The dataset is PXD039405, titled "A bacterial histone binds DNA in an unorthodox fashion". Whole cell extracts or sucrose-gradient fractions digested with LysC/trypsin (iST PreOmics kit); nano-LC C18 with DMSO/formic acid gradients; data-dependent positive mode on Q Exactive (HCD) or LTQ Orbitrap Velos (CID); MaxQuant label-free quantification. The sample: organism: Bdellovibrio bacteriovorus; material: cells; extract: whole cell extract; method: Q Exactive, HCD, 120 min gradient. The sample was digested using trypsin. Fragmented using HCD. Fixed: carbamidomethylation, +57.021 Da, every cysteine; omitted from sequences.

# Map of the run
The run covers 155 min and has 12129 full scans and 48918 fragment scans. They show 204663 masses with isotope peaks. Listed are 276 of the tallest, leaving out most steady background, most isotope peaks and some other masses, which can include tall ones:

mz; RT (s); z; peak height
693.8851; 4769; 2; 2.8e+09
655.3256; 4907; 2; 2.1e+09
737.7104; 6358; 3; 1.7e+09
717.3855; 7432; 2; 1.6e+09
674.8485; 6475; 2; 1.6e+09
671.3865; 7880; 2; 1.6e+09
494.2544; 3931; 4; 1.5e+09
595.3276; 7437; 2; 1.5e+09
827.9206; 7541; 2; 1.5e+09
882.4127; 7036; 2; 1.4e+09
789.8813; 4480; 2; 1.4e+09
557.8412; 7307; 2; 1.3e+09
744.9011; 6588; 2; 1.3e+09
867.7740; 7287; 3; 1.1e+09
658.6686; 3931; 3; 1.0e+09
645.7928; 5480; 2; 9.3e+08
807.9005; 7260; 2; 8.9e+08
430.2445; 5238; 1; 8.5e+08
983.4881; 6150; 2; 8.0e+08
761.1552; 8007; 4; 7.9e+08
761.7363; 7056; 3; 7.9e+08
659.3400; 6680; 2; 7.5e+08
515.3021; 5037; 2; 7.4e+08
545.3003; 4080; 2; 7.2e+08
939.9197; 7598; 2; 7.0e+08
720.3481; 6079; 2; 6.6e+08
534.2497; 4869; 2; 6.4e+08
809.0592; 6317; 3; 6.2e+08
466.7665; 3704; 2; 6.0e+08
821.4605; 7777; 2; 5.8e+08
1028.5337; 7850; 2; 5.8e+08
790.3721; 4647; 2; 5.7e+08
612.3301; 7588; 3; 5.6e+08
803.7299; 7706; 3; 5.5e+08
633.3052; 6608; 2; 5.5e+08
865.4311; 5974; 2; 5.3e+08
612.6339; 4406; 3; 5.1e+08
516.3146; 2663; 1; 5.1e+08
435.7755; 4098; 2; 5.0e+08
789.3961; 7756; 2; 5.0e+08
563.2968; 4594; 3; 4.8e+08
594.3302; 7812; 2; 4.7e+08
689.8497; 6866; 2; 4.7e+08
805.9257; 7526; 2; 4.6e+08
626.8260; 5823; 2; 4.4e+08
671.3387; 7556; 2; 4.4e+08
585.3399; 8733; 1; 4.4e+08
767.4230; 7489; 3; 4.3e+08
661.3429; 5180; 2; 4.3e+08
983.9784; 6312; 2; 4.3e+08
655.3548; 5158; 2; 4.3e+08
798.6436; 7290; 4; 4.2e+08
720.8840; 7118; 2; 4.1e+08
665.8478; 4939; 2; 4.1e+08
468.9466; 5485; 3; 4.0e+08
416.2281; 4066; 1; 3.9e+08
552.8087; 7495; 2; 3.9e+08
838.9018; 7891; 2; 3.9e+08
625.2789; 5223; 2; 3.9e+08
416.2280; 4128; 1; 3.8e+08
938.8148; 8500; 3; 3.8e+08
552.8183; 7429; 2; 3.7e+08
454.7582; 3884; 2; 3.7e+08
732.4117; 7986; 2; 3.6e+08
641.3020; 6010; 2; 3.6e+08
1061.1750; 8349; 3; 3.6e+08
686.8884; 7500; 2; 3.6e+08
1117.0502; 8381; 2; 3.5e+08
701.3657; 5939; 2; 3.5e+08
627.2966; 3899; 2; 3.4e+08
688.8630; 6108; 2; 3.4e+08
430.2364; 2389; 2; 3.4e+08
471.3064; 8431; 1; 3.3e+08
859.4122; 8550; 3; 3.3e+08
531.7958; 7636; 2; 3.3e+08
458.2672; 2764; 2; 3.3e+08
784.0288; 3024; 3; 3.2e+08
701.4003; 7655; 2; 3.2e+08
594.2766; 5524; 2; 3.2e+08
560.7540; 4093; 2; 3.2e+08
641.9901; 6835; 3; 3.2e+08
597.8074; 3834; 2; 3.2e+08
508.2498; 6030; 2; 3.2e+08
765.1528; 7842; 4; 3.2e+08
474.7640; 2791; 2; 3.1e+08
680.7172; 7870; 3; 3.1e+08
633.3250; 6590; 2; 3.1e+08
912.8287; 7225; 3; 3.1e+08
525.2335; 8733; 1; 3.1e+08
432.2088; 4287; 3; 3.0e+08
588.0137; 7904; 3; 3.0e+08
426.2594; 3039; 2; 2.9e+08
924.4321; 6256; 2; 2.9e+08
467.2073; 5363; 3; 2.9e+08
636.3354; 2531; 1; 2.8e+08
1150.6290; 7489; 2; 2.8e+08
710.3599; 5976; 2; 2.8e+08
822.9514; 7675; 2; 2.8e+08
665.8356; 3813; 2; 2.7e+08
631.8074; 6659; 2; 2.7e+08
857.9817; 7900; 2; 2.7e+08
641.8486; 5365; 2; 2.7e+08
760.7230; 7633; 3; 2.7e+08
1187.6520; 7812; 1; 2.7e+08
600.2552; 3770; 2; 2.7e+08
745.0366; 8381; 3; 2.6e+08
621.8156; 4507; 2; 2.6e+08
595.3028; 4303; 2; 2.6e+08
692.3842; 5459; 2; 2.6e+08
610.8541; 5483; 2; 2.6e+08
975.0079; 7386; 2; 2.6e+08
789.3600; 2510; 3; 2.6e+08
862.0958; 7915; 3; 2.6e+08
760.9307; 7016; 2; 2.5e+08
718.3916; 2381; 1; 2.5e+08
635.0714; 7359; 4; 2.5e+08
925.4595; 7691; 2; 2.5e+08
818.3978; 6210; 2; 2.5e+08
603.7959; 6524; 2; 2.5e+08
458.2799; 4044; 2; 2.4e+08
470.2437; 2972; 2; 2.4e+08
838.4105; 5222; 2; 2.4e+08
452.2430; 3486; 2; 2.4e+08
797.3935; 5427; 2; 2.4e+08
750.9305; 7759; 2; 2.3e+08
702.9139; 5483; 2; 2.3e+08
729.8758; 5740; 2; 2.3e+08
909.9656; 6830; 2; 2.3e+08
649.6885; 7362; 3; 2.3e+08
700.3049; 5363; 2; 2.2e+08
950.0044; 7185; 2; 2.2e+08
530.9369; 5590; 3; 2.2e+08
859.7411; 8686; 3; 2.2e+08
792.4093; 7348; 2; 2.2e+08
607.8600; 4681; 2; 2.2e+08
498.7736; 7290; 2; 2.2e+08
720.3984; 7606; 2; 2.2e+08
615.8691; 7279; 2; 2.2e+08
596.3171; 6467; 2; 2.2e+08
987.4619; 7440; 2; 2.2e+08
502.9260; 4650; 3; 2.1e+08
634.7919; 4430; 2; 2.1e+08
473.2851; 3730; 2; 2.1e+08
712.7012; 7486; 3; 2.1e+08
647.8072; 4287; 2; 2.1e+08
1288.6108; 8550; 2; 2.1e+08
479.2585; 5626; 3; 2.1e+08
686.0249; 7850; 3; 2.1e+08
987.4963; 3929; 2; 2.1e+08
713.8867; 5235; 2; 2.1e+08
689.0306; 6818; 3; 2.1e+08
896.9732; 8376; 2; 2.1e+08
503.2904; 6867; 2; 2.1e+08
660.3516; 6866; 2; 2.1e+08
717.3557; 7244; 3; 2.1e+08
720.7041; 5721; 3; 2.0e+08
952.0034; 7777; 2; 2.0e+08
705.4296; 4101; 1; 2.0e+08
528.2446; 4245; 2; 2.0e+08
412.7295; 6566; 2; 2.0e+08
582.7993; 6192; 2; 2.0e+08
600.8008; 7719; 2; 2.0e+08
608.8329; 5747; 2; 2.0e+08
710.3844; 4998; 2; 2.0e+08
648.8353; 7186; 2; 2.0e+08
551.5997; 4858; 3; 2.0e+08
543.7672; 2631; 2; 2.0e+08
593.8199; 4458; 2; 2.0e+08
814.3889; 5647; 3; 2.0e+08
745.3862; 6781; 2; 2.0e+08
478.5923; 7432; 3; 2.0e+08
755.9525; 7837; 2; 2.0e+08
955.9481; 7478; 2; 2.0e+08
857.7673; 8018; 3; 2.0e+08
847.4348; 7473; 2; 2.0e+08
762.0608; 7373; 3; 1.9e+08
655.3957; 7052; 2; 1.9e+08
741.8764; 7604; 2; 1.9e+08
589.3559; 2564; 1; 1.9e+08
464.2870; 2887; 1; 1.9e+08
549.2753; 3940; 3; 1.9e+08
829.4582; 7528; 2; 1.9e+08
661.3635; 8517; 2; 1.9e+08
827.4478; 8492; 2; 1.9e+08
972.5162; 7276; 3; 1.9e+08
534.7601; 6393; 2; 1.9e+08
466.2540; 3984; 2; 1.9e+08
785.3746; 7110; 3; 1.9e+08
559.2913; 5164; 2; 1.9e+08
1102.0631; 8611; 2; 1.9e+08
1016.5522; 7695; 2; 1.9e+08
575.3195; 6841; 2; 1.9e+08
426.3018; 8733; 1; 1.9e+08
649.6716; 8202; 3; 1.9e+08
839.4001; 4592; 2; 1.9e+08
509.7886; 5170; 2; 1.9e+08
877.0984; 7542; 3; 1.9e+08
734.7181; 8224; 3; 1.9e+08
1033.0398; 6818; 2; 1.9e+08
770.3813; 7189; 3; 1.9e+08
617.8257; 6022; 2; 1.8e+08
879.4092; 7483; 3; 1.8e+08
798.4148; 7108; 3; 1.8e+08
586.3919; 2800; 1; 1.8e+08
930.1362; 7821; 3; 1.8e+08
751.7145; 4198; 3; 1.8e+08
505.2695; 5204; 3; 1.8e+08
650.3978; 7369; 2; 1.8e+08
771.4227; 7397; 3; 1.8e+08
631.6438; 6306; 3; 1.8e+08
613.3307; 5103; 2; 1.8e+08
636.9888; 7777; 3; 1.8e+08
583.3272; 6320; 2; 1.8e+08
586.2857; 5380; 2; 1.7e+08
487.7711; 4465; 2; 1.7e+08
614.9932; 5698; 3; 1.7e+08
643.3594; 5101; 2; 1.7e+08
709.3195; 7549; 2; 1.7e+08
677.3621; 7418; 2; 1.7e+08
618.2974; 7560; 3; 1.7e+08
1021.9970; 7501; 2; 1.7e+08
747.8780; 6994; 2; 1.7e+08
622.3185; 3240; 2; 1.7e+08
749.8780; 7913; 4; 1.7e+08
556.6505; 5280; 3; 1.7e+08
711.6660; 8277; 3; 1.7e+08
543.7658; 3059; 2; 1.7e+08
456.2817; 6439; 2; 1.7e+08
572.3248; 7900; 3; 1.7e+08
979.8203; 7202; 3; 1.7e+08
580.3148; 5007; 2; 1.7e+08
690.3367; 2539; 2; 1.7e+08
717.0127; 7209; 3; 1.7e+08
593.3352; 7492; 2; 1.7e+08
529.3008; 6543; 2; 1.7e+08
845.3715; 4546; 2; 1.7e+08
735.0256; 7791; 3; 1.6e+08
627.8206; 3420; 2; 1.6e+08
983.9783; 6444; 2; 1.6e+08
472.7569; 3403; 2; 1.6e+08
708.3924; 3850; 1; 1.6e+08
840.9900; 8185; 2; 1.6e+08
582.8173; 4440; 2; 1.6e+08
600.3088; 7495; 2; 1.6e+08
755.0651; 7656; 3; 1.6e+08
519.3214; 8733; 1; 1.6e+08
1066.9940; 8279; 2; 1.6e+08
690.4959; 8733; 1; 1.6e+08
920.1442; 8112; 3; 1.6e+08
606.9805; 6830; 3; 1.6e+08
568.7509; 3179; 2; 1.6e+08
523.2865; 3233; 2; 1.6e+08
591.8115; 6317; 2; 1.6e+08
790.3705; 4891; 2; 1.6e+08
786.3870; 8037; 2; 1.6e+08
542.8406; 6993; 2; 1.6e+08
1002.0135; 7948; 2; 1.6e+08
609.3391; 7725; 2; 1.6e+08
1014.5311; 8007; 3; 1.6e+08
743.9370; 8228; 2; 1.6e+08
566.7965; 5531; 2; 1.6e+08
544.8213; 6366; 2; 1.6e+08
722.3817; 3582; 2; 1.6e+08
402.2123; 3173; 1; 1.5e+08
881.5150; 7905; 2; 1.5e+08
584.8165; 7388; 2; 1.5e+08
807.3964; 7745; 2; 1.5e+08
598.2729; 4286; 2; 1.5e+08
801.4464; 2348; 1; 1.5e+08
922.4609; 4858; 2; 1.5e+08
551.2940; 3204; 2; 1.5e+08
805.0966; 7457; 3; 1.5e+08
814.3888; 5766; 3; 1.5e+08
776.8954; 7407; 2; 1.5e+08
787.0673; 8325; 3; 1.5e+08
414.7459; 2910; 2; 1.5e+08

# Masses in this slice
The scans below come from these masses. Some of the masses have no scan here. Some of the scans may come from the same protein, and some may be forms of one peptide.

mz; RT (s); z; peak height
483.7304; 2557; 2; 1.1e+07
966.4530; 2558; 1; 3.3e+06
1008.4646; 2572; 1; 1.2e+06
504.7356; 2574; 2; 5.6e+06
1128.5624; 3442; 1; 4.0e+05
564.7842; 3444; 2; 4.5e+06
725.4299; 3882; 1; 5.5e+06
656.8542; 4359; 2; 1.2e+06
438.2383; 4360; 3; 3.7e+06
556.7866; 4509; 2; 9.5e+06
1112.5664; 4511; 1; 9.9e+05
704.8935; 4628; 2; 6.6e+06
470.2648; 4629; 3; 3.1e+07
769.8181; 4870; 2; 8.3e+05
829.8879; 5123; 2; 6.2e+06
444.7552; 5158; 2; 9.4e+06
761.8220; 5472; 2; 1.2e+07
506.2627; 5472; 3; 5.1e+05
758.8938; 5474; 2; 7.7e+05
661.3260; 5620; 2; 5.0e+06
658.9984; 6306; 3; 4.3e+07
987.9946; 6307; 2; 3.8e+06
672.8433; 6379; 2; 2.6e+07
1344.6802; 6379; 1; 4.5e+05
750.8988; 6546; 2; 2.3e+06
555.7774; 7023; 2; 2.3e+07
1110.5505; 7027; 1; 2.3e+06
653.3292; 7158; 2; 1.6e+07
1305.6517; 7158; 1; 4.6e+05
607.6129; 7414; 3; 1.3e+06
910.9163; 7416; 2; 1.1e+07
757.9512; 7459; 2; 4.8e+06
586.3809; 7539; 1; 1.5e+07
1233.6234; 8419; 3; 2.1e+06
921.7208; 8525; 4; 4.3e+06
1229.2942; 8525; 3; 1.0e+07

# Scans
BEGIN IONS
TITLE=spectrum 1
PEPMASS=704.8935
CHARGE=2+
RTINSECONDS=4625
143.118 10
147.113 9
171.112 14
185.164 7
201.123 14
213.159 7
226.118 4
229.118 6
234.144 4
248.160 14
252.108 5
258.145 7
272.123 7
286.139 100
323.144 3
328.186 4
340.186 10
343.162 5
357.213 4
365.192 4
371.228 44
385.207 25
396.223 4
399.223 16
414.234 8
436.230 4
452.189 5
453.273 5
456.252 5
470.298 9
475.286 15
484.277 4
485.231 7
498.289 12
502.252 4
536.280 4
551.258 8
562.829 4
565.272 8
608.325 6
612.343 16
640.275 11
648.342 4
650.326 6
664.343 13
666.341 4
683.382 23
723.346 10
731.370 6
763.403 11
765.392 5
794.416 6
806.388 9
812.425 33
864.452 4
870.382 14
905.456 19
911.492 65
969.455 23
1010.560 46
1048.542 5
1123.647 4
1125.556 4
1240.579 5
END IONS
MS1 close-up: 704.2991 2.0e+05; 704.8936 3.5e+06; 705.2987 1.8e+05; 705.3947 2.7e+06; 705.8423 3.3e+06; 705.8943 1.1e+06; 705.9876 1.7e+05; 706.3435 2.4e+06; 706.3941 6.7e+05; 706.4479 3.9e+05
What each peak is: a2 at 143.12, y1 at 147.11, b2 at 171.11, int(IV-CO) at 185.16, int(DI-CO) at 201.12, int(IV) at 213.16, int(DI) at 229.12, y2 at 248.16, int(HN) at 252.11, a3 at 258.15, b3 at 286.14, int(AHN) at 323.14, int(DIV) at 328.19, int(HNI) at 365.19, a4 at 371.23, int(GDIV) at 385.21, b4 at 399.22, int(AHNI) at 436.23, int(EAHN) at 452.19, y8^2+ at 456.25, a5 at 470.30, y4 at 475.29, b5 at 498.29, y5 at 612.34, y6 at 683.38, y7-H2O at 794.42, y7 at 812.43, y8 at 911.49, y9 at 1010.56, b10 at 1048.54, y10 at 1123.65
ID: LGDIVVEAHNITK (0.99)
Protein: Energy-dependent translational throttle protein EttA (ettA, Q6MNC7)
Probable second peptide in the scan: GLDGVVM[Oxidation]DTSSVSK, 2+, precursor 705.84. Ions: y2 at 234.14, b4 at 343.16, y6 at 608.33, y7 at 723.35, y8 at 870.38, y9 at 969.46

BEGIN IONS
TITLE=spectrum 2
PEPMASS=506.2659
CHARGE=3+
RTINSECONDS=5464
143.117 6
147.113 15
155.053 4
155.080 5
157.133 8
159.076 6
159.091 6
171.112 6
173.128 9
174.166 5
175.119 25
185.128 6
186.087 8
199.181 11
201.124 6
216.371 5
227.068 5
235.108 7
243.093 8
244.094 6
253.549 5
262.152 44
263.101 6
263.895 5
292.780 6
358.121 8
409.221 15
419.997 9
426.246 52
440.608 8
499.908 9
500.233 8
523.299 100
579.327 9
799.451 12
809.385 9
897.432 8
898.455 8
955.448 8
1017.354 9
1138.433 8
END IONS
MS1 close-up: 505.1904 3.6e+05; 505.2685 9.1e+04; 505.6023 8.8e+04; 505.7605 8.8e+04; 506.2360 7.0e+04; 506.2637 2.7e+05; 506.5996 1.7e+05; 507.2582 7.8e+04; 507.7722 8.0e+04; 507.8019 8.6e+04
What each peak is: int(PG) at 155.08, int(SI-CO) at 173.13, y1 at 175.12, int(SI) at 201.12, y5^2+ at 262.15, y4-NH3 at 409.22, y4 at 426.25, y5 at 523.30, y7 at 799.45
ID: IQEM[Oxidation]SIYIPPGPR (0.90)
Protein: Energy-dependent translational throttle protein EttA (ettA, Q6MNC7)

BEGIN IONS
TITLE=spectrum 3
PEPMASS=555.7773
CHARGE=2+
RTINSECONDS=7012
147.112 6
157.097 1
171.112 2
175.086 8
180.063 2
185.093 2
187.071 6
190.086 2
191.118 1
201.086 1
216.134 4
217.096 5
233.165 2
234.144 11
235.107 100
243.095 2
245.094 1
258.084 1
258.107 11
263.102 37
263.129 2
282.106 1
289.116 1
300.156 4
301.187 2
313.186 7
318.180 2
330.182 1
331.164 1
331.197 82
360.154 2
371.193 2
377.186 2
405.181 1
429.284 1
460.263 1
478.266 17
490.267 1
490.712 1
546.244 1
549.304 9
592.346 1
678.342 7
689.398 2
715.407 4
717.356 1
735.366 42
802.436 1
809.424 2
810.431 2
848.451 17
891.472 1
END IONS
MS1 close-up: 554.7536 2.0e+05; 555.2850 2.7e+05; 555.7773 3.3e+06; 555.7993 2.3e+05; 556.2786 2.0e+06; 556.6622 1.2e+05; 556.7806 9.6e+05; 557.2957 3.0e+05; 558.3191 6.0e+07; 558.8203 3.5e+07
What each peak is: y1 at 147.11, int(PS-CO) at 157.10, int(LG) at 171.11, int(PS) at 185.09, int(GE) at 187.07, int(EA) at 201.09, y2-H2O at 216.13, y2 at 234.14, a2 at 235.11, b2-H2O at 245.09, int(GEA) at 258.11, b2 at 263.10, int(LGE) at 300.16, y3-H2O at 313.19, int(FLG) at 318.18, y6-NH3^2+ at 331.16, y3 at 331.20, int(LGEA) at 371.19, y4 at 478.27, y5 at 549.30, y6 at 678.34, y7-H2O at 717.36, y7 at 735.37, y8 at 848.45
ID: DFLGEAFPSK (0.99)
Protein: Energy-dependent translational throttle protein EttA (ettA, Q6MNC7)

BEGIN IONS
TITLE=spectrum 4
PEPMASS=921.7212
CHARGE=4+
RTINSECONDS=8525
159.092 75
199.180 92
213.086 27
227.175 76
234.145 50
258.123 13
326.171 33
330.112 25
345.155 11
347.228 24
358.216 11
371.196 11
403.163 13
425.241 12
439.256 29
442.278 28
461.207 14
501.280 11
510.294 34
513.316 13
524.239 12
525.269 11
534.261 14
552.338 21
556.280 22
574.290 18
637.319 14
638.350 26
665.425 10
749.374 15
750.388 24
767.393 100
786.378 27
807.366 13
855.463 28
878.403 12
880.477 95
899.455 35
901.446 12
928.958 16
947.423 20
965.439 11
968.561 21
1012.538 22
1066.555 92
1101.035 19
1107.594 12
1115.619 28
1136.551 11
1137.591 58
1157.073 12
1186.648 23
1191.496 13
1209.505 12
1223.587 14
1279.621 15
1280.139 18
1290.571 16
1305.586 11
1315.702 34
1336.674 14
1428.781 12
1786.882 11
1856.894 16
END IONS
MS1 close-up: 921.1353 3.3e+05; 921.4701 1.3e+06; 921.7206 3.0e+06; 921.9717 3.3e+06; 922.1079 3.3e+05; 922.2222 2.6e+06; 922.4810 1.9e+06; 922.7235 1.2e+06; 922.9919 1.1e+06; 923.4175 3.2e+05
What each peak is: immonium W at 159.09, a2 at 199.18, int(PD) at 213.09, b2 at 227.18, y2 at 234.15, int(AW) at 258.12, int(PDI) at 326.17, y3 at 347.23, b3 at 358.22, int(PDIL) at 439.26, int(IMSE) at 461.21, y4 at 510.29, y8-NH3^2+ at 525.27, int(PDILL) at 552.34, b5-H2O at 556.28, b5 at 574.29, y5 at 638.35, int(PDILLL) at 665.43, y6 at 767.39, y7 at 880.48, b8 at 899.46, b9 at 1012.54, y8 at 1066.56, y9 at 1137.59, y22^2+ at 1279.62
ID: LIMSEPDILLLDEPTNHLDAESVAWLEQYLSK with an M+1 precursor (0.99)
Protein: Energy-dependent translational throttle protein EttA (ettA, Q6MNC7)

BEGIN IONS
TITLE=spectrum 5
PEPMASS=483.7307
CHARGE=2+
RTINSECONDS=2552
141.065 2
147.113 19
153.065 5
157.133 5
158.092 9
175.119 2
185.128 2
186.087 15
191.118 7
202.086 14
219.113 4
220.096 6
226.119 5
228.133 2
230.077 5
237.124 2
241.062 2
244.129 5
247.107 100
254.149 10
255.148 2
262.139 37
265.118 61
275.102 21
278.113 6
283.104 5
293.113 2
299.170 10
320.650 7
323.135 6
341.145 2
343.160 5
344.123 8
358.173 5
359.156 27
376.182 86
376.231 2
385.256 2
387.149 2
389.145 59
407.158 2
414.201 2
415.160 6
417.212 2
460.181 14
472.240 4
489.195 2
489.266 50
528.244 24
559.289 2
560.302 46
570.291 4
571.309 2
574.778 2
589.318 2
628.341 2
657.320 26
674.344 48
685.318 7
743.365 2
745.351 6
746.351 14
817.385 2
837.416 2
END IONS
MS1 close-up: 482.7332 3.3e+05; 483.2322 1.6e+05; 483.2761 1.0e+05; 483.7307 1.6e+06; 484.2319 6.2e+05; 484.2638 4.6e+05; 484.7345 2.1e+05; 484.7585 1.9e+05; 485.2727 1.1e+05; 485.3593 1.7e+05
What each peak is: y1 at 147.11, int(AI-CO) at 157.13, int(NA-CO) at 158.09, int(AI) at 185.13, int(NA) at 186.09, int(IN) at 228.13, int(ND) at 230.08, y2-H2O at 244.13, y2 at 262.14, a2 at 265.12, b2-H2O at 275.10, int(YN) at 278.11, b2 at 293.11, int(NAI) at 299.17, int(IND) at 343.16, y3-H2O at 358.17, y3-NH3 at 359.16, y3 at 376.18, b3-H2O at 389.15, b3 at 407.16, int(AIND) at 414.20, b4-H2O at 460.18, y4-NH3 at 472.24, y4 at 489.27, y5 at 560.30, y6-NH3 at 657.32, y6 at 674.34, y7 at 837.42
ID: EYNAINDK (0.99)
Protein: Energy-dependent translational throttle protein EttA (ettA, Q6MNC7)

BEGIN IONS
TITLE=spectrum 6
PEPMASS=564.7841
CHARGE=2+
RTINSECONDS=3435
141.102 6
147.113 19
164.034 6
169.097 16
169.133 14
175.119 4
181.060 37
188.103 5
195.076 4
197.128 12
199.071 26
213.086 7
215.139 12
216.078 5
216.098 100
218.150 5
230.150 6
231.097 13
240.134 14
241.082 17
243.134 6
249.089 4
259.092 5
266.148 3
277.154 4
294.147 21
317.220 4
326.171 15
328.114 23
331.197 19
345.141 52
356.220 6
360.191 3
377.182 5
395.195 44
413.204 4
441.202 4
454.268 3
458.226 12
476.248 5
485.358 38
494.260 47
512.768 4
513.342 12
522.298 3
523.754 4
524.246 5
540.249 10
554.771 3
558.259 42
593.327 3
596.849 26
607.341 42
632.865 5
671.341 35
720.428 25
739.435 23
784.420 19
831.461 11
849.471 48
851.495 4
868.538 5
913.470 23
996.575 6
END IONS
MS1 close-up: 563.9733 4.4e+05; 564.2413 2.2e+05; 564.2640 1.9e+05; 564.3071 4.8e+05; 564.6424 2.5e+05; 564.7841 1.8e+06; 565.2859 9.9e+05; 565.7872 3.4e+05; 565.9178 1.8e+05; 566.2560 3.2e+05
What each peak is: y1 at 147.11, a2 at 188.10, b2-NH3 at 199.07, int(EI-CO) at 215.14, b2 at 216.10, y2-CH4SO at 230.15, int(EI) at 243.13, int(TM[Oxidation]) at 249.09, int(IY) at 277.15, y2 at 294.15, b3-NH3 at 328.11, y3-CH4SO at 331.20, b3 at 345.14, int(EII) at 356.22, y3-H2O at 377.18, y3 at 395.20, b4-NH3 at 441.20, b4 at 458.23, y4-CH4SO at 494.26, y4-H2O at 540.25, y4 at 558.26, y5-CH4SO at 607.34, y5 at 671.34, y6-CH4SO at 720.43, y6 at 784.42, y7-CH4SO at 849.47, y7 at 913.47
ID: SQEIIYTM[Oxidation]K (0.99)
Protein: Energy-dependent translational throttle protein EttA (ettA, Q6MNC7)
Probable second peptide in the scan: EEAPAPVEKPEPVVAK, 3+, precursor 563.97. Ions: y2 at 218.15, b2 at 259.09, y3 at 317.22, y5 at 513.34, y7 at 739.44, y9 at 996.58

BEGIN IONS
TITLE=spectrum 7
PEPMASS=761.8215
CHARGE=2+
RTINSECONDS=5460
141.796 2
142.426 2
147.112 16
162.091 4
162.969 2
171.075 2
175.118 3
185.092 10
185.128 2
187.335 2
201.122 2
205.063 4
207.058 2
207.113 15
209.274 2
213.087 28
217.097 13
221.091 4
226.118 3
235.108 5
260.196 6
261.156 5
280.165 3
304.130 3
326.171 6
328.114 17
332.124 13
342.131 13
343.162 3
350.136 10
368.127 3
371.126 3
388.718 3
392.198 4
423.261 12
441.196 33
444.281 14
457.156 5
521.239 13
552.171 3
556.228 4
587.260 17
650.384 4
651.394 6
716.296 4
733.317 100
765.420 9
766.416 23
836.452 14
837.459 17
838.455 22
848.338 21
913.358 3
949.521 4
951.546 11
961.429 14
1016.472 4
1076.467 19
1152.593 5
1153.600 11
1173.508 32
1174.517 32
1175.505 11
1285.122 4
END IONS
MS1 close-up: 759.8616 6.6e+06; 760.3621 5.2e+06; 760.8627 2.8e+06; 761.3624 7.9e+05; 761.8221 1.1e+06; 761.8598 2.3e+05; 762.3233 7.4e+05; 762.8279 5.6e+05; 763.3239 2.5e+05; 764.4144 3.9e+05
What each peak is: y1 at 147.11, int(DP-CO) at 185.09, a2 at 207.11, int(DP) at 213.09, b2-H2O at 217.10, b2 at 235.11, y2 at 261.16, int(PDL) at 326.17, int(DPD) at 328.11, b3-H2O at 332.12, int(PDE) at 342.13, b3 at 350.14, y3 at 392.20, int(DPDL) at 441.20, int(DPDE) at 457.16, y4 at 521.24, y10^2+ at 587.26, y6-NH3 at 716.30, y6 at 733.32, y7 at 848.34, y8 at 961.43, y9 at 1076.47, y10 at 1173.51, y10 isotope at 1174.52
ID: FSDPDLDPDEMNK (0.99)
Protein: Energy-dependent translational throttle protein EttA (ettA, Q6MNC7)

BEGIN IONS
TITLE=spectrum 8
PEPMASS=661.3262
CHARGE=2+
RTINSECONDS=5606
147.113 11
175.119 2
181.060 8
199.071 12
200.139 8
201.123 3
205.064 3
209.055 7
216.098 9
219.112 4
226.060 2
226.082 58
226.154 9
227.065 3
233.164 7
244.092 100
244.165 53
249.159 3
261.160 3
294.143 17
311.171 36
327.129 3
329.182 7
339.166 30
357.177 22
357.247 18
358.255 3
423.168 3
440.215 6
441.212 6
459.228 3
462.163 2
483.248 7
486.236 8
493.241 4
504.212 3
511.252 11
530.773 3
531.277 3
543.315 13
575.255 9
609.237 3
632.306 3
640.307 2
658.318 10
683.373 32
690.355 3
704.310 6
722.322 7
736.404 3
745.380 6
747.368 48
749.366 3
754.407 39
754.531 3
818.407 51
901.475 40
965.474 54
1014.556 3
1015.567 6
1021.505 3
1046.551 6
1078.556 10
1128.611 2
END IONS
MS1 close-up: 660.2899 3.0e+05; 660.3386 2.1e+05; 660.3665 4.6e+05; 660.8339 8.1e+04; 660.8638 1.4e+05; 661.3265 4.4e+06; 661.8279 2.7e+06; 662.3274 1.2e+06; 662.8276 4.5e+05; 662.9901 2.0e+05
What each peak is: y1 at 147.11, int(GM[Oxidation]) at 205.06, a2 at 216.10, int(FA) at 219.11, b2-H2O at 226.08, y2-H2O at 226.15, b2-NH3 at 227.07, int(IF-CO) at 233.16, b2 at 244.09, y2 at 244.17, int(IF) at 261.16, a3 at 329.18, b3-H2O at 339.17, b3 at 357.18, y3 at 357.25, int(FAGM[Oxidation]) at 423.17, y9^2+ at 483.25, b4-H2O at 486.24, y10-H2O^2+ at 530.77, y10-NH3^2+ at 531.28, y5 at 543.32, b6 at 632.31, y7-CH4SO at 683.37, y6 at 690.36, y7 at 747.37, y8-CH4SO at 754.41, y8 at 818.41, y9-CH4SO at 901.48, y9 at 965.47, y10-CH4SO at 1014.56, y10 at 1078.56, y11-CH4SO at 1128.61
ID: ENIFAGM[Oxidation]GELPK (0.99)
Protein: Energy-dependent translational throttle protein EttA (ettA, Q6MNC7)

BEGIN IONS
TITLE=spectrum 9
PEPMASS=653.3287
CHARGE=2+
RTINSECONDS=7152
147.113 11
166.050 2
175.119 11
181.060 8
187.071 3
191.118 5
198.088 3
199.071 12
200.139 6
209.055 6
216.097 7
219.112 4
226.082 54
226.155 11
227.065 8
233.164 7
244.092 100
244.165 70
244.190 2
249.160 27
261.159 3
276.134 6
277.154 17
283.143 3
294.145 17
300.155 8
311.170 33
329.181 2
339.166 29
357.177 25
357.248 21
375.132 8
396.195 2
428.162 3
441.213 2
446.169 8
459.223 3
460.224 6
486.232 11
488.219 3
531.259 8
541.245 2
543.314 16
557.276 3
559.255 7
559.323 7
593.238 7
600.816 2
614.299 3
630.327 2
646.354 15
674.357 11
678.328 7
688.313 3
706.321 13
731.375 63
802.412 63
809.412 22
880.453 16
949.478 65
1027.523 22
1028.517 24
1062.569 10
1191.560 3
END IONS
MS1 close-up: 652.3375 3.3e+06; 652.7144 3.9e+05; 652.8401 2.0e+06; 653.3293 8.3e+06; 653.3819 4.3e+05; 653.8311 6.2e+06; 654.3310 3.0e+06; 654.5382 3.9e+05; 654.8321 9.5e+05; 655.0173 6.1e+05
Compared with scan 8, the neutral mass is about 15.99 Da lighter. Recurring here: that scan's b2, b3, y1, y2, y3 and y5. Moved by the same mass: that scan's y6 to 674.36, y7 to 731.38, y8 to 802.41, y9 to 949.48, y10 to 1062.57.
What each peak is: y1 at 147.11, int(GE) at 187.07, int(FA-CO) at 191.12, a2 at 216.10, int(FA) at 219.11, b2-H2O at 226.08, y2-H2O at 226.16, b2-NH3 at 227.07, int(IF-CO) at 233.16, b2 at 244.09, y2 at 244.17, int(IF) at 261.16, int(FAG) at 276.13, int(GEL) at 300.16, a3 at 329.18, b3-H2O at 339.17, b3 at 357.18, y3 at 357.25, int(GMGE) at 375.13, b4-H2O at 486.23, y5 at 543.31, b5-H2O at 557.28, b6-H2O at 614.30, y6 at 674.36, y7 at 731.38, y8 at 802.41, y9 at 949.48, y10 at 1062.57
ID: ENIFAGMGELPK (0.99)
Protein: Energy-dependent translational throttle protein EttA (ettA, Q6MNC7)
Probable second peptide in the scan: LYFAYSGVLDR, 2+, precursor 652.34. Ions: y1 at 175.12, b2 at 277.15, y5 at 559.32, y6 at 646.35, y7 at 809.41, y8 at 880.45, y9 at 1027.52

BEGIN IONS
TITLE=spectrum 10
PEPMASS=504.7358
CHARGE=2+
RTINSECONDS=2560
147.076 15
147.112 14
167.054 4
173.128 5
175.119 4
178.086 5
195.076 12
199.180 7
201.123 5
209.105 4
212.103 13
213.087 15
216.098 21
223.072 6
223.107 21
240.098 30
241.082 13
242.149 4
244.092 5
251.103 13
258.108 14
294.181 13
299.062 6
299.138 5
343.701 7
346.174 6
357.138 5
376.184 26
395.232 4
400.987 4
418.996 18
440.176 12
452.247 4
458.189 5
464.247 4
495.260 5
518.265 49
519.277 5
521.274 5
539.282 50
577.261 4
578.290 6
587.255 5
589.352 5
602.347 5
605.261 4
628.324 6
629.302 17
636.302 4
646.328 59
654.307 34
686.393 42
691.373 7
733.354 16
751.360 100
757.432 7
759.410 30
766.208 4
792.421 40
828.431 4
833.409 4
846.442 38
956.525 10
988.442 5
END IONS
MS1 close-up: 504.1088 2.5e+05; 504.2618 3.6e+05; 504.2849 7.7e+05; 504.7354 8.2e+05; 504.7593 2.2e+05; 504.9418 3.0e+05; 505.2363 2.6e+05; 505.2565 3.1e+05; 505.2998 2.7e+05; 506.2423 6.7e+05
What each peak is: y1 at 147.11, b2-H2O at 240.10, b2-NH3 at 241.08, b2 at 258.11, y2 at 294.18, int(PDSG) at 357.14, y7^2+ at 376.18, y3 at 395.23, y4 at 452.25, int(PDSGT) at 458.19, y5-H2O at 521.27, y5 at 539.28, y6-H2O at 636.30, y6 at 654.31, y7-H2O at 733.35, y7 at 751.36
ID: EQPDSGTFK (0.99)
Protein: Energy-dependent translational throttle protein EttA (ettA, Q6MNC7)

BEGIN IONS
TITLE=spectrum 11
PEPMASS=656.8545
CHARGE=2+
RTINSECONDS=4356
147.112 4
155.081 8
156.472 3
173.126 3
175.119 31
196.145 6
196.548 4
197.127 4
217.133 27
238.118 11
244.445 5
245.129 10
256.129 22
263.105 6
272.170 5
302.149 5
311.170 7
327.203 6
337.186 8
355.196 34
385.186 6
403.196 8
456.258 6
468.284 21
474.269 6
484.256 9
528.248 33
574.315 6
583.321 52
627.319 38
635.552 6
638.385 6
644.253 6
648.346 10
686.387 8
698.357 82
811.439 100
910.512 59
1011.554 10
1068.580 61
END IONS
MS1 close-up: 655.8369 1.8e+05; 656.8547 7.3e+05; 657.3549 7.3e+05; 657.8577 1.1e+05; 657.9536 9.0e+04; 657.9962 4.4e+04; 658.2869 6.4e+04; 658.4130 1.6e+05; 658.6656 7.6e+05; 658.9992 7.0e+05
What each peak is: int(PG) at 155.08, y1 at 175.12, a2 at 217.13, int(PGT-H2O) at 238.12, b2 at 245.13, int(PGT) at 256.13, b3 at 302.15, int(PGTV) at 355.20, b4-H2O at 385.19, b4 at 403.20, int(PGTVI) at 468.28, b5-H2O at 484.26, y4 at 528.25, y11-H2O^2+ at 574.32, y11^2+ at 583.32, y5 at 627.32, precursor-NH3^2+ at 648.35, b7 at 686.39, y6 at 698.36, y7 at 811.44, y8 at 910.51, y9 at 1011.55, y10 at 1068.58
ID: FPGTVIAVTHDR (0.99)
Protein: Energy-dependent translational throttle protein EttA (ettA, Q6MNC7)

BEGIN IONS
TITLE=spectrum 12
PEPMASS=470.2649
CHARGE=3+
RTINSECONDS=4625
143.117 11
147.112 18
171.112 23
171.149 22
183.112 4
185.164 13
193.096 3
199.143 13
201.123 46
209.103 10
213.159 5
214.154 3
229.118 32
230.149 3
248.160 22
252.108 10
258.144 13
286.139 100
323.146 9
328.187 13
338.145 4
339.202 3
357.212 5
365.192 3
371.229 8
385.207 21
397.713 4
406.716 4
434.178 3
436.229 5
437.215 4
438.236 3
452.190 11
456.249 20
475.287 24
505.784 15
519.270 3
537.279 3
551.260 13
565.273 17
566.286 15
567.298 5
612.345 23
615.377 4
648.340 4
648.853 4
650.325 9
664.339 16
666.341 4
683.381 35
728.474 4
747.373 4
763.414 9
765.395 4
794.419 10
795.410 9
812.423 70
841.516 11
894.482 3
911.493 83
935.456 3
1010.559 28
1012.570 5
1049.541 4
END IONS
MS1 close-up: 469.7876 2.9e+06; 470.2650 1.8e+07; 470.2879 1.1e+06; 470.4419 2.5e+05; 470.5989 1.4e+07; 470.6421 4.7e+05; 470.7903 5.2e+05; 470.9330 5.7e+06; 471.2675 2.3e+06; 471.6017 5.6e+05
Same neutral mass as scan 1, at another charge and at about the same time. Shared peaks include scan 1's y2, y4, y5, y6, y7, y8, y8^2+ and y9.
What each peak is: a2 at 143.12, y1 at 147.11, b2 at 171.11, int(VV-CO) at 171.15, int(IV-CO) at 185.16, int(VV) at 199.14, int(DI-CO) at 201.12, int(AH) at 209.10, int(IV) at 213.16, int(DI) at 229.12, y2-H2O at 230.15, y2 at 248.16, int(HN) at 252.11, a3 at 258.14, b3 at 286.14, int(AHN) at 323.15, int(DIV) at 328.19, int(EAH) at 338.15, int(HNI) at 365.19, int(GDIV) at 385.21, y7-H2O^2+ at 397.71, y7^2+ at 406.72, int(AHNI) at 436.23, int(VEAH) at 437.22, int(EAHN) at 452.19, y8^2+ at 456.25, y4 at 475.29, y9^2+ at 505.78, y5 at 612.35, y6 at 683.38, y7-H2O at 794.42, y7 at 812.42, y8 at 911.49, y9 at 1010.56
ID: LGDIVVEAHNITK (0.99)
Protein: Energy-dependent translational throttle protein EttA (ettA, Q6MNC7)

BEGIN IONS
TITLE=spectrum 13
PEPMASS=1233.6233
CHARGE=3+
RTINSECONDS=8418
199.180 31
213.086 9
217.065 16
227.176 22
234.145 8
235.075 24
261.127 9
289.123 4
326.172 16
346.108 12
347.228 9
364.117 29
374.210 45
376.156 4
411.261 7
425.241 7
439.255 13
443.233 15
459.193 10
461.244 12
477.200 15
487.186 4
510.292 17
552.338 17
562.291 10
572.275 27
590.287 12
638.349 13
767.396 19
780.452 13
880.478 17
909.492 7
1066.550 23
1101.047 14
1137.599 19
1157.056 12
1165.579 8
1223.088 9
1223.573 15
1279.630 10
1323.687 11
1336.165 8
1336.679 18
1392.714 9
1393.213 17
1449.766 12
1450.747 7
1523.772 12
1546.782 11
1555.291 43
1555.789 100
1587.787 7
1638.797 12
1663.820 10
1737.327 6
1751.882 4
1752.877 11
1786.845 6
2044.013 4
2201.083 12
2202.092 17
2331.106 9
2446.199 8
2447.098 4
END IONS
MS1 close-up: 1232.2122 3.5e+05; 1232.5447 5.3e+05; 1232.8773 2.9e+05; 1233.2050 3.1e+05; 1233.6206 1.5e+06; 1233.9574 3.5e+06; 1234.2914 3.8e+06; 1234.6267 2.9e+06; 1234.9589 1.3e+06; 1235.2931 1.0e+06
What each peak is: a2 at 199.18, int(PD) at 213.09, int(M[Oxidation]S-H2O) at 217.07, b2 at 227.18, y2 at 234.15, int(M[Oxidation]S) at 235.08, int(IM[Oxidation]) at 261.13, int(PDI) at 326.17, int(M[Oxidation]SE-H2O) at 346.11, y3 at 347.23, int(M[Oxidation]SE) at 364.12, b3 at 374.21, int(PDIL) at 439.26, b4-H2O at 443.23, b4 at 461.24, int(IM[Oxidation]SE) at 477.20, y4 at 510.29, int(PDILL) at 552.34, a5 at 562.29, b5-H2O at 572.28, b5 at 590.29, y5 at 638.35, y6 at 767.40, y7 at 880.48, y8 at 1066.55, y19^2+ at 1101.05, y9 at 1137.60, y20-NH3^2+ at 1157.06, y20^2+ at 1165.58, y21^2+ at 1223.09, b22-NH3^2+ at 1223.57, y22^2+ at 1279.63, y11 at 1323.69, y23^2+ at 1336.17, y24^2+ at 1392.71, y24^2+ isotope at 1393.21, y13 at 1523.77, y27-NH3^2+ at 1546.78, y27^2+ at 1555.29, y27^2+ isotope at 1555.79, y14 at 1638.80, y15 at 1751.88, b18-NH3 at 2044.01, y19 at 2201.08, y19 isotope at 2202.09, b22-NH3 at 2446.20
ID: LIM[Oxidation]SEPDILLLDEPTNHLDAESVAWLEQYLSK (0.99)
Protein: Energy-dependent translational throttle protein EttA (ettA, Q6MNC7)

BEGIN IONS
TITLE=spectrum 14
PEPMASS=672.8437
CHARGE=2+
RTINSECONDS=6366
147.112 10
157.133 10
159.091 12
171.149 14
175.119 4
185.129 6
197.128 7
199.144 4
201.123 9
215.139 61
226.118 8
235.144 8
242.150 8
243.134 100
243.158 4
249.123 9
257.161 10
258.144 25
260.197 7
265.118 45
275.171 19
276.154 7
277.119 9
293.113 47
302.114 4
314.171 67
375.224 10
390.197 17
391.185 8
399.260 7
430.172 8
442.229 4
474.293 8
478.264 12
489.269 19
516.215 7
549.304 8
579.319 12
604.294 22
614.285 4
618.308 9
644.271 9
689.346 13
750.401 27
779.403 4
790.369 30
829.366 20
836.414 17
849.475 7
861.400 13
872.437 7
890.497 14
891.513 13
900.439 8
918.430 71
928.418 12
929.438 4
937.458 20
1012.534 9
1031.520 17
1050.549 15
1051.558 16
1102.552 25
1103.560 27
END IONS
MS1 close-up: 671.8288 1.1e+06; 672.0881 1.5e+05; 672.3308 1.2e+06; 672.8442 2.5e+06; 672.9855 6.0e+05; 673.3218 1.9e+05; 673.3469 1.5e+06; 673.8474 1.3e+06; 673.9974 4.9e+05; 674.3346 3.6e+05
What each peak is: y1 at 147.11, int(AL-CO) at 157.13, immonium W at 159.09, int(AL) at 185.13, a2 at 215.14, int(ALG) at 242.15, b2 at 243.13, y2-H2O at 257.16, y2-NH3 at 258.14, y2 at 275.17, int(WD) at 302.11, b3 at 314.17, y3 at 390.20, int(GAWD) at 430.17, y4 at 489.27, y5 at 604.29, y6 at 790.37, y7 at 861.40, y8 at 918.43, y9 at 1031.52, y10 at 1102.55, y10 isotope at 1103.56
ID: LEALGAWDVDQK (0.99)
Protein: Energy-dependent translational throttle protein EttA (ettA, Q6MNC7)

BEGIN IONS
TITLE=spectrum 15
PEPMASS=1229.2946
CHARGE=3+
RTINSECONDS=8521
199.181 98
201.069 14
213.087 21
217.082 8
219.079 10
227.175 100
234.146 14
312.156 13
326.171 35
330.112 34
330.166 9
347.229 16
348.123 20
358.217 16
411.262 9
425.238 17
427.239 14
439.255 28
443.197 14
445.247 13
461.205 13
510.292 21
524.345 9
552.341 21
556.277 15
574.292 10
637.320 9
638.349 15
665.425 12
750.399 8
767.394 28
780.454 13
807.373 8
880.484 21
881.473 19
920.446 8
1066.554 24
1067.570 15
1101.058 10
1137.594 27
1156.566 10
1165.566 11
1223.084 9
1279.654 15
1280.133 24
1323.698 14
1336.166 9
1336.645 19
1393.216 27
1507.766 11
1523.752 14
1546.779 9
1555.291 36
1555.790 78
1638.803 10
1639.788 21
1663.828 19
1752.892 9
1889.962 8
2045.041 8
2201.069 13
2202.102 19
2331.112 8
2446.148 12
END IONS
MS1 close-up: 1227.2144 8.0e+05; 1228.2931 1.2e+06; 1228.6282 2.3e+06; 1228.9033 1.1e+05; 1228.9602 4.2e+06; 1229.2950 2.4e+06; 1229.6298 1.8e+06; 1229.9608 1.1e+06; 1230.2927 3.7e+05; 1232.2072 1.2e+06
What each peak is: a2 at 199.18, int(MS-H2O) at 201.07, int(PD) at 213.09, int(SE) at 217.08, int(MS) at 219.08, b2 at 227.18, y2 at 234.15, int(PDI) at 326.17, int(MSE-H2O) at 330.11, y3 at 347.23, int(MSE) at 348.12, b3 at 358.22, b4-H2O at 427.24, int(PDIL) at 439.26, b4 at 445.25, int(IMSE) at 461.21, y4 at 510.29, int(PDILL) at 552.34, b5-H2O at 556.28, b5 at 574.29, y5 at 638.35, int(PDILLL) at 665.43, y6 at 767.39, y7 at 880.48, y8 at 1066.55, y19^2+ at 1101.06, y9 at 1137.59, y20-H2O^2+ at 1156.57, y20^2+ at 1165.57, y21^2+ at 1223.08, y11 at 1323.70, y23^2+ at 1336.17, y27-NH3^2+ at 1546.78, y27^2+ at 1555.29, y27^2+ isotope at 1555.79, y14 at 1638.80, b18 at 2045.04, y19 at 2201.07
ID: LIMSEPDILLLDEPTNHLDAESVAWLEQYLSK with an M+3 precursor (0.99)
Protein: Energy-dependent translational throttle protein EttA (ettA, Q6MNC7)

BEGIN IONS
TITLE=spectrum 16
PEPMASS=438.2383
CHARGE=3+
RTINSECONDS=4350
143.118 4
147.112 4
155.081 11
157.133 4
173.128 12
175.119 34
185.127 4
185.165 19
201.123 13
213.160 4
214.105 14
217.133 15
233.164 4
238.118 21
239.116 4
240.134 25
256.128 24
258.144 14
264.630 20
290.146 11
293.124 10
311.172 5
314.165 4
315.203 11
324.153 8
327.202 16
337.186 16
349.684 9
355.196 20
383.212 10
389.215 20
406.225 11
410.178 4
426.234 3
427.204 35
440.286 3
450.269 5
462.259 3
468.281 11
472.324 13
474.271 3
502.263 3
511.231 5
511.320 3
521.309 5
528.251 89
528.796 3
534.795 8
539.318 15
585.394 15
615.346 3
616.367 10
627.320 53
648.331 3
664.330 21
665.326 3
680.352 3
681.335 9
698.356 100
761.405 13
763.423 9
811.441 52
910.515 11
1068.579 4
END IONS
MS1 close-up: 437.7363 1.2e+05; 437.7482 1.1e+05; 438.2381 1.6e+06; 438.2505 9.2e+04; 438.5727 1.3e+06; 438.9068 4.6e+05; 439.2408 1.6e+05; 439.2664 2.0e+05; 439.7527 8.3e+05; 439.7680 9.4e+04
The same neutral mass as scan 11, at another charge and at about the same time. Recurring here: scan 11's y1, y4, y5, y6, y7, y8 and y10.
What each peak is: int(PG) at 155.08, int(IA-CO) at 157.13, int(TV-CO) at 173.13, y1 at 175.12, int(IA) at 185.13, int(VI-CO) at 185.17, int(TV) at 201.12, int(VI) at 213.16, y3^2+ at 214.11, a2 at 217.13, int(PGT-H2O) at 238.12, int(TH) at 239.12, int(GTV-H2O) at 240.13, int(PGT) at 256.13, int(GTV) at 258.14, y4^2+ at 264.63, y2 at 290.15, y5^2+ at 314.17, y6^2+ at 349.68, int(PGTV) at 355.20, y11^3+ at 389.22, y7^2+ at 406.23, y3-NH3 at 410.18, y3 at 427.20, int(PGTVI) at 468.28, a5 at 474.27, b5 at 502.26, y4-NH3 at 511.23, y4 at 528.25, y10^2+ at 534.80, int(PGTVIA) at 539.32, b6 at 615.35, y5 at 627.32, y6-H2O at 680.35, y6-NH3 at 681.34, y6 at 698.36, y7 at 811.44, y8 at 910.52, y10 at 1068.58
ID: FPGTVIAVTHDR (0.99)
Protein: Energy-dependent translational throttle protein EttA (ettA, Q6MNC7)

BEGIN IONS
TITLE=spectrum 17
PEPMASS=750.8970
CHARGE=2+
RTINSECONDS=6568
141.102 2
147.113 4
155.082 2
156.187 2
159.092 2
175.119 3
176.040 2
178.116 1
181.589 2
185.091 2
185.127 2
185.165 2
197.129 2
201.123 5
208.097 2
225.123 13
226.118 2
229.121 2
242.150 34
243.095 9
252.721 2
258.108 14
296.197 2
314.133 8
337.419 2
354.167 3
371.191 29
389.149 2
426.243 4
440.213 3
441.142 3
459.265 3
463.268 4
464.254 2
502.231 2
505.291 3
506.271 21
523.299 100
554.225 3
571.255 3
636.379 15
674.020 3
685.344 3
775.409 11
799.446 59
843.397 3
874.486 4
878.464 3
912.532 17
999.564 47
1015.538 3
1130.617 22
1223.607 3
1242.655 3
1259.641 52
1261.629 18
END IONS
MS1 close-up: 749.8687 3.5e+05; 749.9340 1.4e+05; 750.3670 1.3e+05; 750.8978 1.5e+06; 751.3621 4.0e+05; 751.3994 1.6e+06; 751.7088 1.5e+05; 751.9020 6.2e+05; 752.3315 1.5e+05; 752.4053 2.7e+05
Against scan 2, this peptide measures about 16.00 Da lighter. Shared peaks include scan 2's y1, y4, y5 and y7.
What each peak is: int(PG) at 155.08, y1 at 175.12, int(SI) at 201.12, b2-NH3 at 225.12, b2 at 242.15, int(QE) at 258.11, b3-NH3 at 354.17, b3 at 371.19, int(QEM) at 389.15, y4 at 426.24, b4 at 502.23, y5-NH3 at 506.27, y5 at 523.30, b5-H2O at 571.26, y6 at 636.38, y12-H2O^2+ at 685.34, y7 at 799.45, y8 at 912.53, y9 at 999.56, y10 at 1130.62, y11 at 1259.64
ID: IQEMSIYIPPGPR (0.99)
Protein: Energy-dependent translational throttle protein EttA (ettA, Q6MNC7)

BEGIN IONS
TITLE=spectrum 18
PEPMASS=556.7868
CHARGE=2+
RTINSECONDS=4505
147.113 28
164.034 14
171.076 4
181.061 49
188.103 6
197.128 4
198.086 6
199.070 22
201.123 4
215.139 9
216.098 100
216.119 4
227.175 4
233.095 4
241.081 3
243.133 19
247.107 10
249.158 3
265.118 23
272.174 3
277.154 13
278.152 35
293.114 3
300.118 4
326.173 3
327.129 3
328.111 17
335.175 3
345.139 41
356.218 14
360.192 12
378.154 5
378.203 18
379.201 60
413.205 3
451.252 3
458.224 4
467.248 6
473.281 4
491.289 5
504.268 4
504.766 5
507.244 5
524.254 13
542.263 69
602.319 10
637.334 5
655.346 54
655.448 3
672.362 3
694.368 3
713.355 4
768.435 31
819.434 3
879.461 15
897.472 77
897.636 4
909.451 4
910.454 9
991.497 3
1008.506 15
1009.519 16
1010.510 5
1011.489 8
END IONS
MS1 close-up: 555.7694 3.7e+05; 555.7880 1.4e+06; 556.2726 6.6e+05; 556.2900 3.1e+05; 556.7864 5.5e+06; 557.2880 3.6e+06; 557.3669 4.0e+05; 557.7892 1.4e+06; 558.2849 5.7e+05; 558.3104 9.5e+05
Compared with scan 6, this peptide measures about 15.99 Da lighter. The peaks in common include that scan's b2, b3, b4 and y1. Moved by the same mass: that scan's y2 to 278.15, y3 to 379.20, y4 to 542.26, y5 to 655.35, y6 to 768.44.
What each peak is: y1 at 147.11, a2 at 188.10, b2-H2O at 198.09, b2-NH3 at 199.07, int(EI-CO) at 215.14, b2 at 216.10, int(II) at 227.18, int(TM) at 233.10, int(EI) at 243.13, int(YT-H2O) at 247.11, int(IY-CO) at 249.16, int(YT) at 265.12, int(IY) at 277.15, y2 at 278.15, b3-H2O at 327.13, b3-NH3 at 328.11, b3 at 345.14, int(EII) at 356.22, int(IYT-H2O) at 360.19, int(IYT) at 378.20, y3 at 379.20, b4 at 458.22, int(IIYT) at 491.29, y8-H2O^2+ at 504.27, y8-H2O^2+ isotope at 504.77, y4-H2O at 524.25, y4 at 542.26, y5-H2O at 637.33, y5 at 655.35, y6 at 768.44, y7-H2O at 879.46, y7 at 897.47, y8-NH3 at 1008.51, y8-NH3 isotope at 1009.52
ID: SQEIIYTMK (0.99)
Protein: Energy-dependent translational throttle protein EttA (ettA, Q6MNC7)

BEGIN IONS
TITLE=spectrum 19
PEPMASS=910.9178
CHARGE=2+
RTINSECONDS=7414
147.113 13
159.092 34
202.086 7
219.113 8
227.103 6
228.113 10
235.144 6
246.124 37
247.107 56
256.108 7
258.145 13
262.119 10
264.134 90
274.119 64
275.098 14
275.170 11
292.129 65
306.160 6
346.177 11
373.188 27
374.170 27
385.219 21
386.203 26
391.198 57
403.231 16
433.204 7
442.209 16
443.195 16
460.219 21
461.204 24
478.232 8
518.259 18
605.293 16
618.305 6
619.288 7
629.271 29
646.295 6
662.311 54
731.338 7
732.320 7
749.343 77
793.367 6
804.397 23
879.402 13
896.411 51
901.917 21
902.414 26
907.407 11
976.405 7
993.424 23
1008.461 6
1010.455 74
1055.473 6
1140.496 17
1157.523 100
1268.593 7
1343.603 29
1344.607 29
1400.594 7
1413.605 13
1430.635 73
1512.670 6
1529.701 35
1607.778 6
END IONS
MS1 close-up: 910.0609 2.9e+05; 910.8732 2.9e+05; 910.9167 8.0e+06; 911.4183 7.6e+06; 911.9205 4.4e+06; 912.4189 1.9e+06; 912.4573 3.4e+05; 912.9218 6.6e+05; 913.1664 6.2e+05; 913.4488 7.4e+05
What each peak is: y1 at 147.11, immonium W at 159.09, y2-NH3 at 258.15, int(FN) at 262.12, a2 at 264.13, b2-H2O at 274.12, y2 at 275.17, b2 at 292.13, b3-H2O at 373.19, b3-NH3 at 374.17, y3-H2O at 385.22, y3-NH3 at 386.20, b3 at 391.20, y3 at 403.23, b4-H2O at 460.22, b4-NH3 at 461.20, b4 at 478.23, y4 at 518.26, y5 at 605.29, b5-H2O at 646.30, y6 at 662.31, y7-H2O at 731.34, y7-NH3 at 732.32, y7 at 749.34, b6-H2O at 793.37, y8 at 896.41, precursor-H2O^2+ at 901.92, precursor-H2O^2+ isotope at 902.41, b7-H2O at 907.41, y9-NH3 at 993.42, y9 at 1010.46, b8-NH3 at 1055.47, y10-NH3 at 1140.50, y10 at 1157.52, y11 at 1343.60, y11 isotope at 1344.61, b12-H2O at 1400.59, y12-NH3 at 1413.61, y12 at 1430.64, y13-NH3 at 1512.67, y13 at 1529.70
ID: QYVSWFNFSGSDQQK (0.99)
Protein: Energy-dependent translational throttle protein EttA (ettA, Q6MNC7)

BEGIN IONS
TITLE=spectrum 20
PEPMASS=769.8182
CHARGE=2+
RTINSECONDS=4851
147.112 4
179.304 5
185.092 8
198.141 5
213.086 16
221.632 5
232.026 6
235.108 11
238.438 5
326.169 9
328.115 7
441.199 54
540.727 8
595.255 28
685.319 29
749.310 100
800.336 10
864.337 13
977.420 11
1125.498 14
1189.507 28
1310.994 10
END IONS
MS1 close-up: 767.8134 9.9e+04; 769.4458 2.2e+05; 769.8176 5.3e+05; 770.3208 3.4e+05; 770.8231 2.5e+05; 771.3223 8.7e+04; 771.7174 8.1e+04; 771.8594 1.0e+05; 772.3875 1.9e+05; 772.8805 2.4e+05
Against scan 7, this peptide measures about 15.99 Da heavier. Shared peaks include scan 7's b2 and y1. Moved by the same mass, divided by the ion's charge: scan 7's y6 to 749.31, y7 to 864.34, y8 to 977.42, y10 to 1189.51, y10^2+ to 595.26.
What each peak is: y1 at 147.11, int(DP-CO) at 185.09, int(DP) at 213.09, b2 at 235.11, int(PDL) at 326.17, int(DPD) at 328.12, int(DPDL) at 441.20, y10^2+ at 595.26, y6 at 749.31, y7-CH4SO at 800.34, y7 at 864.34, y8 at 977.42, y10-CH4SO at 1125.50, y10 at 1189.51
ID: FSDPDLDPDEM[Oxidation]NK (0.99)
Protein: Energy-dependent translational throttle protein EttA (ettA, Q6MNC7)

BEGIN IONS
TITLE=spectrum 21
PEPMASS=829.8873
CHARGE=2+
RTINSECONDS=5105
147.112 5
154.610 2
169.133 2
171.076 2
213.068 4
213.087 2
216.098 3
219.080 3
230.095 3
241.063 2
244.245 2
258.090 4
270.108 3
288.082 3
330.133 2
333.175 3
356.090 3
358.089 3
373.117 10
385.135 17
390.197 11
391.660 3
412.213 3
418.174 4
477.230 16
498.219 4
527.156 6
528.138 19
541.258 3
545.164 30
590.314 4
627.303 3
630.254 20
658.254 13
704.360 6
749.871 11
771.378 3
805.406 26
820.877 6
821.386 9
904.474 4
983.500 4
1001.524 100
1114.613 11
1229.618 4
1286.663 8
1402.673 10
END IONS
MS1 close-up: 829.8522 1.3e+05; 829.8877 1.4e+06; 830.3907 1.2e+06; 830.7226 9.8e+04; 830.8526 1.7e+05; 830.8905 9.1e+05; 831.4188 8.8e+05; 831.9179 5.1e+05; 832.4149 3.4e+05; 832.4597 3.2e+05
What each peak is: y1 at 147.11, int(PD) at 213.09, int(TN) at 216.10, a2 at 230.10, b2 at 258.09, int(PDG) at 270.11, int(DGD) at 288.08, y3 at 333.18, b3 at 373.12, int(PDGD) at 385.14, y4 at 390.20, y5 at 477.23, int(PDGDL) at 498.22, b5-H2O at 527.16, b5 at 545.16, y6 at 590.31, a6 at 630.25, b6 at 658.25, y7 at 704.36, y15^2+ at 749.87, y8 at 805.41, precursor-H2O^2+ at 820.88, precursor-NH3^2+ at 821.39, y9 at 904.47, y10-H2O at 983.50, y10 at 1001.52, y11 at 1114.61, y12 at 1229.62, y13 at 1286.66
ID: CPDGDLPVTNLSGGEK (0.99)
Protein: Energy-dependent translational throttle protein EttA (ettA, Q6MNC7)

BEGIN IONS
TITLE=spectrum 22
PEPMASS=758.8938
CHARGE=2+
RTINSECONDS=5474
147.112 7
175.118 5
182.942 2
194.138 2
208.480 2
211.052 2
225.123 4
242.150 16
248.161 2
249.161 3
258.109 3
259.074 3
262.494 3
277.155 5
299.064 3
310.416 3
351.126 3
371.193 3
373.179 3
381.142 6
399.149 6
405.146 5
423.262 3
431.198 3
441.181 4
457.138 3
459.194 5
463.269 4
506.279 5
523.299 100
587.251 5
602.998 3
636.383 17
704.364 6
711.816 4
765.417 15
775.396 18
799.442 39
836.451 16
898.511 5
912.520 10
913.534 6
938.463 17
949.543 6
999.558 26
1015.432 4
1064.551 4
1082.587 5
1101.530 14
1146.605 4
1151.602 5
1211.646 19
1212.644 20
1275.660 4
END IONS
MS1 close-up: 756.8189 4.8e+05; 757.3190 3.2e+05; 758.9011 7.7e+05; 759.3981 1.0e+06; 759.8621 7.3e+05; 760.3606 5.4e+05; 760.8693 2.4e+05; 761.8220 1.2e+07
The same neutral mass as scan 2, at another charge and at about the same time. Shared peaks include that scan's y1, y5 and y7.
What each peak is: y1 at 175.12, b2-NH3 at 225.12, b2 at 242.15, int(IY-CO) at 249.16, int(QE) at 258.11, int(IY) at 277.16, b3 at 371.19, int(QEM[Oxidation]) at 405.15, y5-NH3 at 506.28, y5 at 523.30, b5-H2O at 587.25, y6 at 636.38, y7 at 799.44, y8 at 912.52, y9 at 999.56, y10 at 1146.61, y11-CH4SO at 1211.65, y11-CH4SO isotope at 1212.64, y11 at 1275.66
ID: IQEM[Oxidation]SIYIPPGPR (0.99)
Protein: Energy-dependent translational throttle protein EttA (ettA, Q6MNC7)

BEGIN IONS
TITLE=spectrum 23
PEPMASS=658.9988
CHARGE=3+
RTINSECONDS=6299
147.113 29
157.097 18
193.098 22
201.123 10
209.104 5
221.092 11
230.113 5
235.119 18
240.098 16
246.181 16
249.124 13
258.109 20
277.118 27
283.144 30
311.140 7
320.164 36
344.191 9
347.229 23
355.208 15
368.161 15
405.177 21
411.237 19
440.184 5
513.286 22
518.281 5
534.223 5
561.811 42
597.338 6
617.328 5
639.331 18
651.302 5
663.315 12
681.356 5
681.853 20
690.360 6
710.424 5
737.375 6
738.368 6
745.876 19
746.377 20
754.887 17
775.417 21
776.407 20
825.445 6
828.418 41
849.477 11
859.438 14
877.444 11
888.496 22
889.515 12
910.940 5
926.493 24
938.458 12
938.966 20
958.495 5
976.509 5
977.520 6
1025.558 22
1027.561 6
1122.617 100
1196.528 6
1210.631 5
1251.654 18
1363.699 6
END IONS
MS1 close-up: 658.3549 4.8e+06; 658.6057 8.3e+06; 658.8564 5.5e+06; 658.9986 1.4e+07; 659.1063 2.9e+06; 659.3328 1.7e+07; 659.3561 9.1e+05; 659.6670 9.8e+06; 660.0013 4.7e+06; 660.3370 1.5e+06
What each peak is: y1 at 147.11, b2 at 157.10, int(GY-CO) at 193.10, int(TV) at 201.12, int(GY) at 221.09, int(EQ-CO) at 230.11, int(PH) at 235.12, int(EQ-H2O) at 240.10, y2 at 246.18, int(FE-CO) at 249.12, int(EQ) at 258.11, int(FE) at 277.12, int(YF-CO) at 283.14, int(YF) at 311.14, b3 at 320.16, y3 at 347.23, int(GYF) at 368.16, int(FEQ) at 405.18, int(YFE) at 440.18, y9^2+ at 513.29, int(FEQE) at 534.22, y10^2+ at 561.81, y11-H2O^2+ at 617.33, y12-H2O^2+ at 681.36, y12-NH3^2+ at 681.85, y12^2+ at 690.36, y13-H2O^2+ at 745.88, y13-NH3^2+ at 746.38, y13^2+ at 754.89, y7 at 775.42, y14^2+ at 828.42, y8 at 888.50, y16^2+ at 938.46, y16^2+ isotope at 938.97, y9 at 1025.56, y10 at 1122.62, y11 at 1251.65
ID: VGYFEQEPHLDEALTVK (0.99)
Protein: Energy-dependent translational throttle protein EttA (ettA, Q6MNC7)

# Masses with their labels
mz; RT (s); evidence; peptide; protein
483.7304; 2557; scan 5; EYNAINDK; ettA
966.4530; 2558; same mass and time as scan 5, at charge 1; EYNAINDK; ettA
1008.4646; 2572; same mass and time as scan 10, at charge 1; EQPDSGTFK; ettA
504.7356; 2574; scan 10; EQPDSGTFK; ettA
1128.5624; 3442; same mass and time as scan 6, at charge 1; SQEIIYTM[Oxidation]K; ettA
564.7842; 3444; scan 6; SQEIIYTM[Oxidation]K; ettA
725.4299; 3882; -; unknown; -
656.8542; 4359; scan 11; FPGTVIAVTHDR; ettA
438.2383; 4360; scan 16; FPGTVIAVTHDR; ettA
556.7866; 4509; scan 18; SQEIIYTMK; ettA
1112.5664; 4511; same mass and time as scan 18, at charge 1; SQEIIYTMK; ettA
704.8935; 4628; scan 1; LGDIVVEAHNITK; ettA
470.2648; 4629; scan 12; LGDIVVEAHNITK; ettA
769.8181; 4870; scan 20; FSDPDLDPDEM[Oxidation]NK; ettA
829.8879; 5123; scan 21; CPDGDLPVTNLSGGEK; ettA
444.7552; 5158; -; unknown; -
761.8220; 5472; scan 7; FSDPDLDPDEMNK; ettA
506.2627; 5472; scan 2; IQEM[Oxidation]SIYIPPGPR; ettA
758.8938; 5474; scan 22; IQEM[Oxidation]SIYIPPGPR; ettA
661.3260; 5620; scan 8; ENIFAGM[Oxidation]GELPK; ettA
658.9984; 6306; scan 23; VGYFEQEPHLDEALTVK; ettA
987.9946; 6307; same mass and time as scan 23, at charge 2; VGYFEQEPHLDEALTVK; ettA
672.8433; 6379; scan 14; LEALGAWDVDQK; ettA
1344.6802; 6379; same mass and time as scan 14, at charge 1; LEALGAWDVDQK; ettA
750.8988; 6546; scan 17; IQEMSIYIPPGPR; ettA
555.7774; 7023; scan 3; DFLGEAFPSK; ettA
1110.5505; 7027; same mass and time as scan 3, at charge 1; DFLGEAFPSK; ettA
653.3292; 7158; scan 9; ENIFAGMGELPK; ettA
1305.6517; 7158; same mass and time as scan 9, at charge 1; ENIFAGMGELPK; ettA
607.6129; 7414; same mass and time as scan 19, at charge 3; QYVSWFNFSGSDQQK; ettA
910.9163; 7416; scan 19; QYVSWFNFSGSDQQK; ettA
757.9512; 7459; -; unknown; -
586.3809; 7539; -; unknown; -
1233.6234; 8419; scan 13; LIM[Oxidation]SEPDILLLDEPTNHLDAESVAWLEQYLSK; ettA
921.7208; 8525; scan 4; LIMSEPDILLLDEPTNHLDAESVAWLEQYLSK with an M+1 precursor; ettA
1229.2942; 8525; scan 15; LIMSEPDILLLDEPTNHLDAESVAWLEQYLSK with an M+3 precursor; ettA

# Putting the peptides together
- Scans 1, 2, 3, 4, 5, 6, 7, 8, 9, 10, 11, 12, 13, 14, 15, 16, 17, 18, 19, 20, 21, 22 and 23: 14 peptides of Energy-dependent translational throttle protein EttA (ettA, Q6MNC7). These scans cover residues 2-10, 59-68, 72-100, 104-124, 136-147, 157-172, 180-223, 310-335, 377-385 and 430-444 of its 556 residues.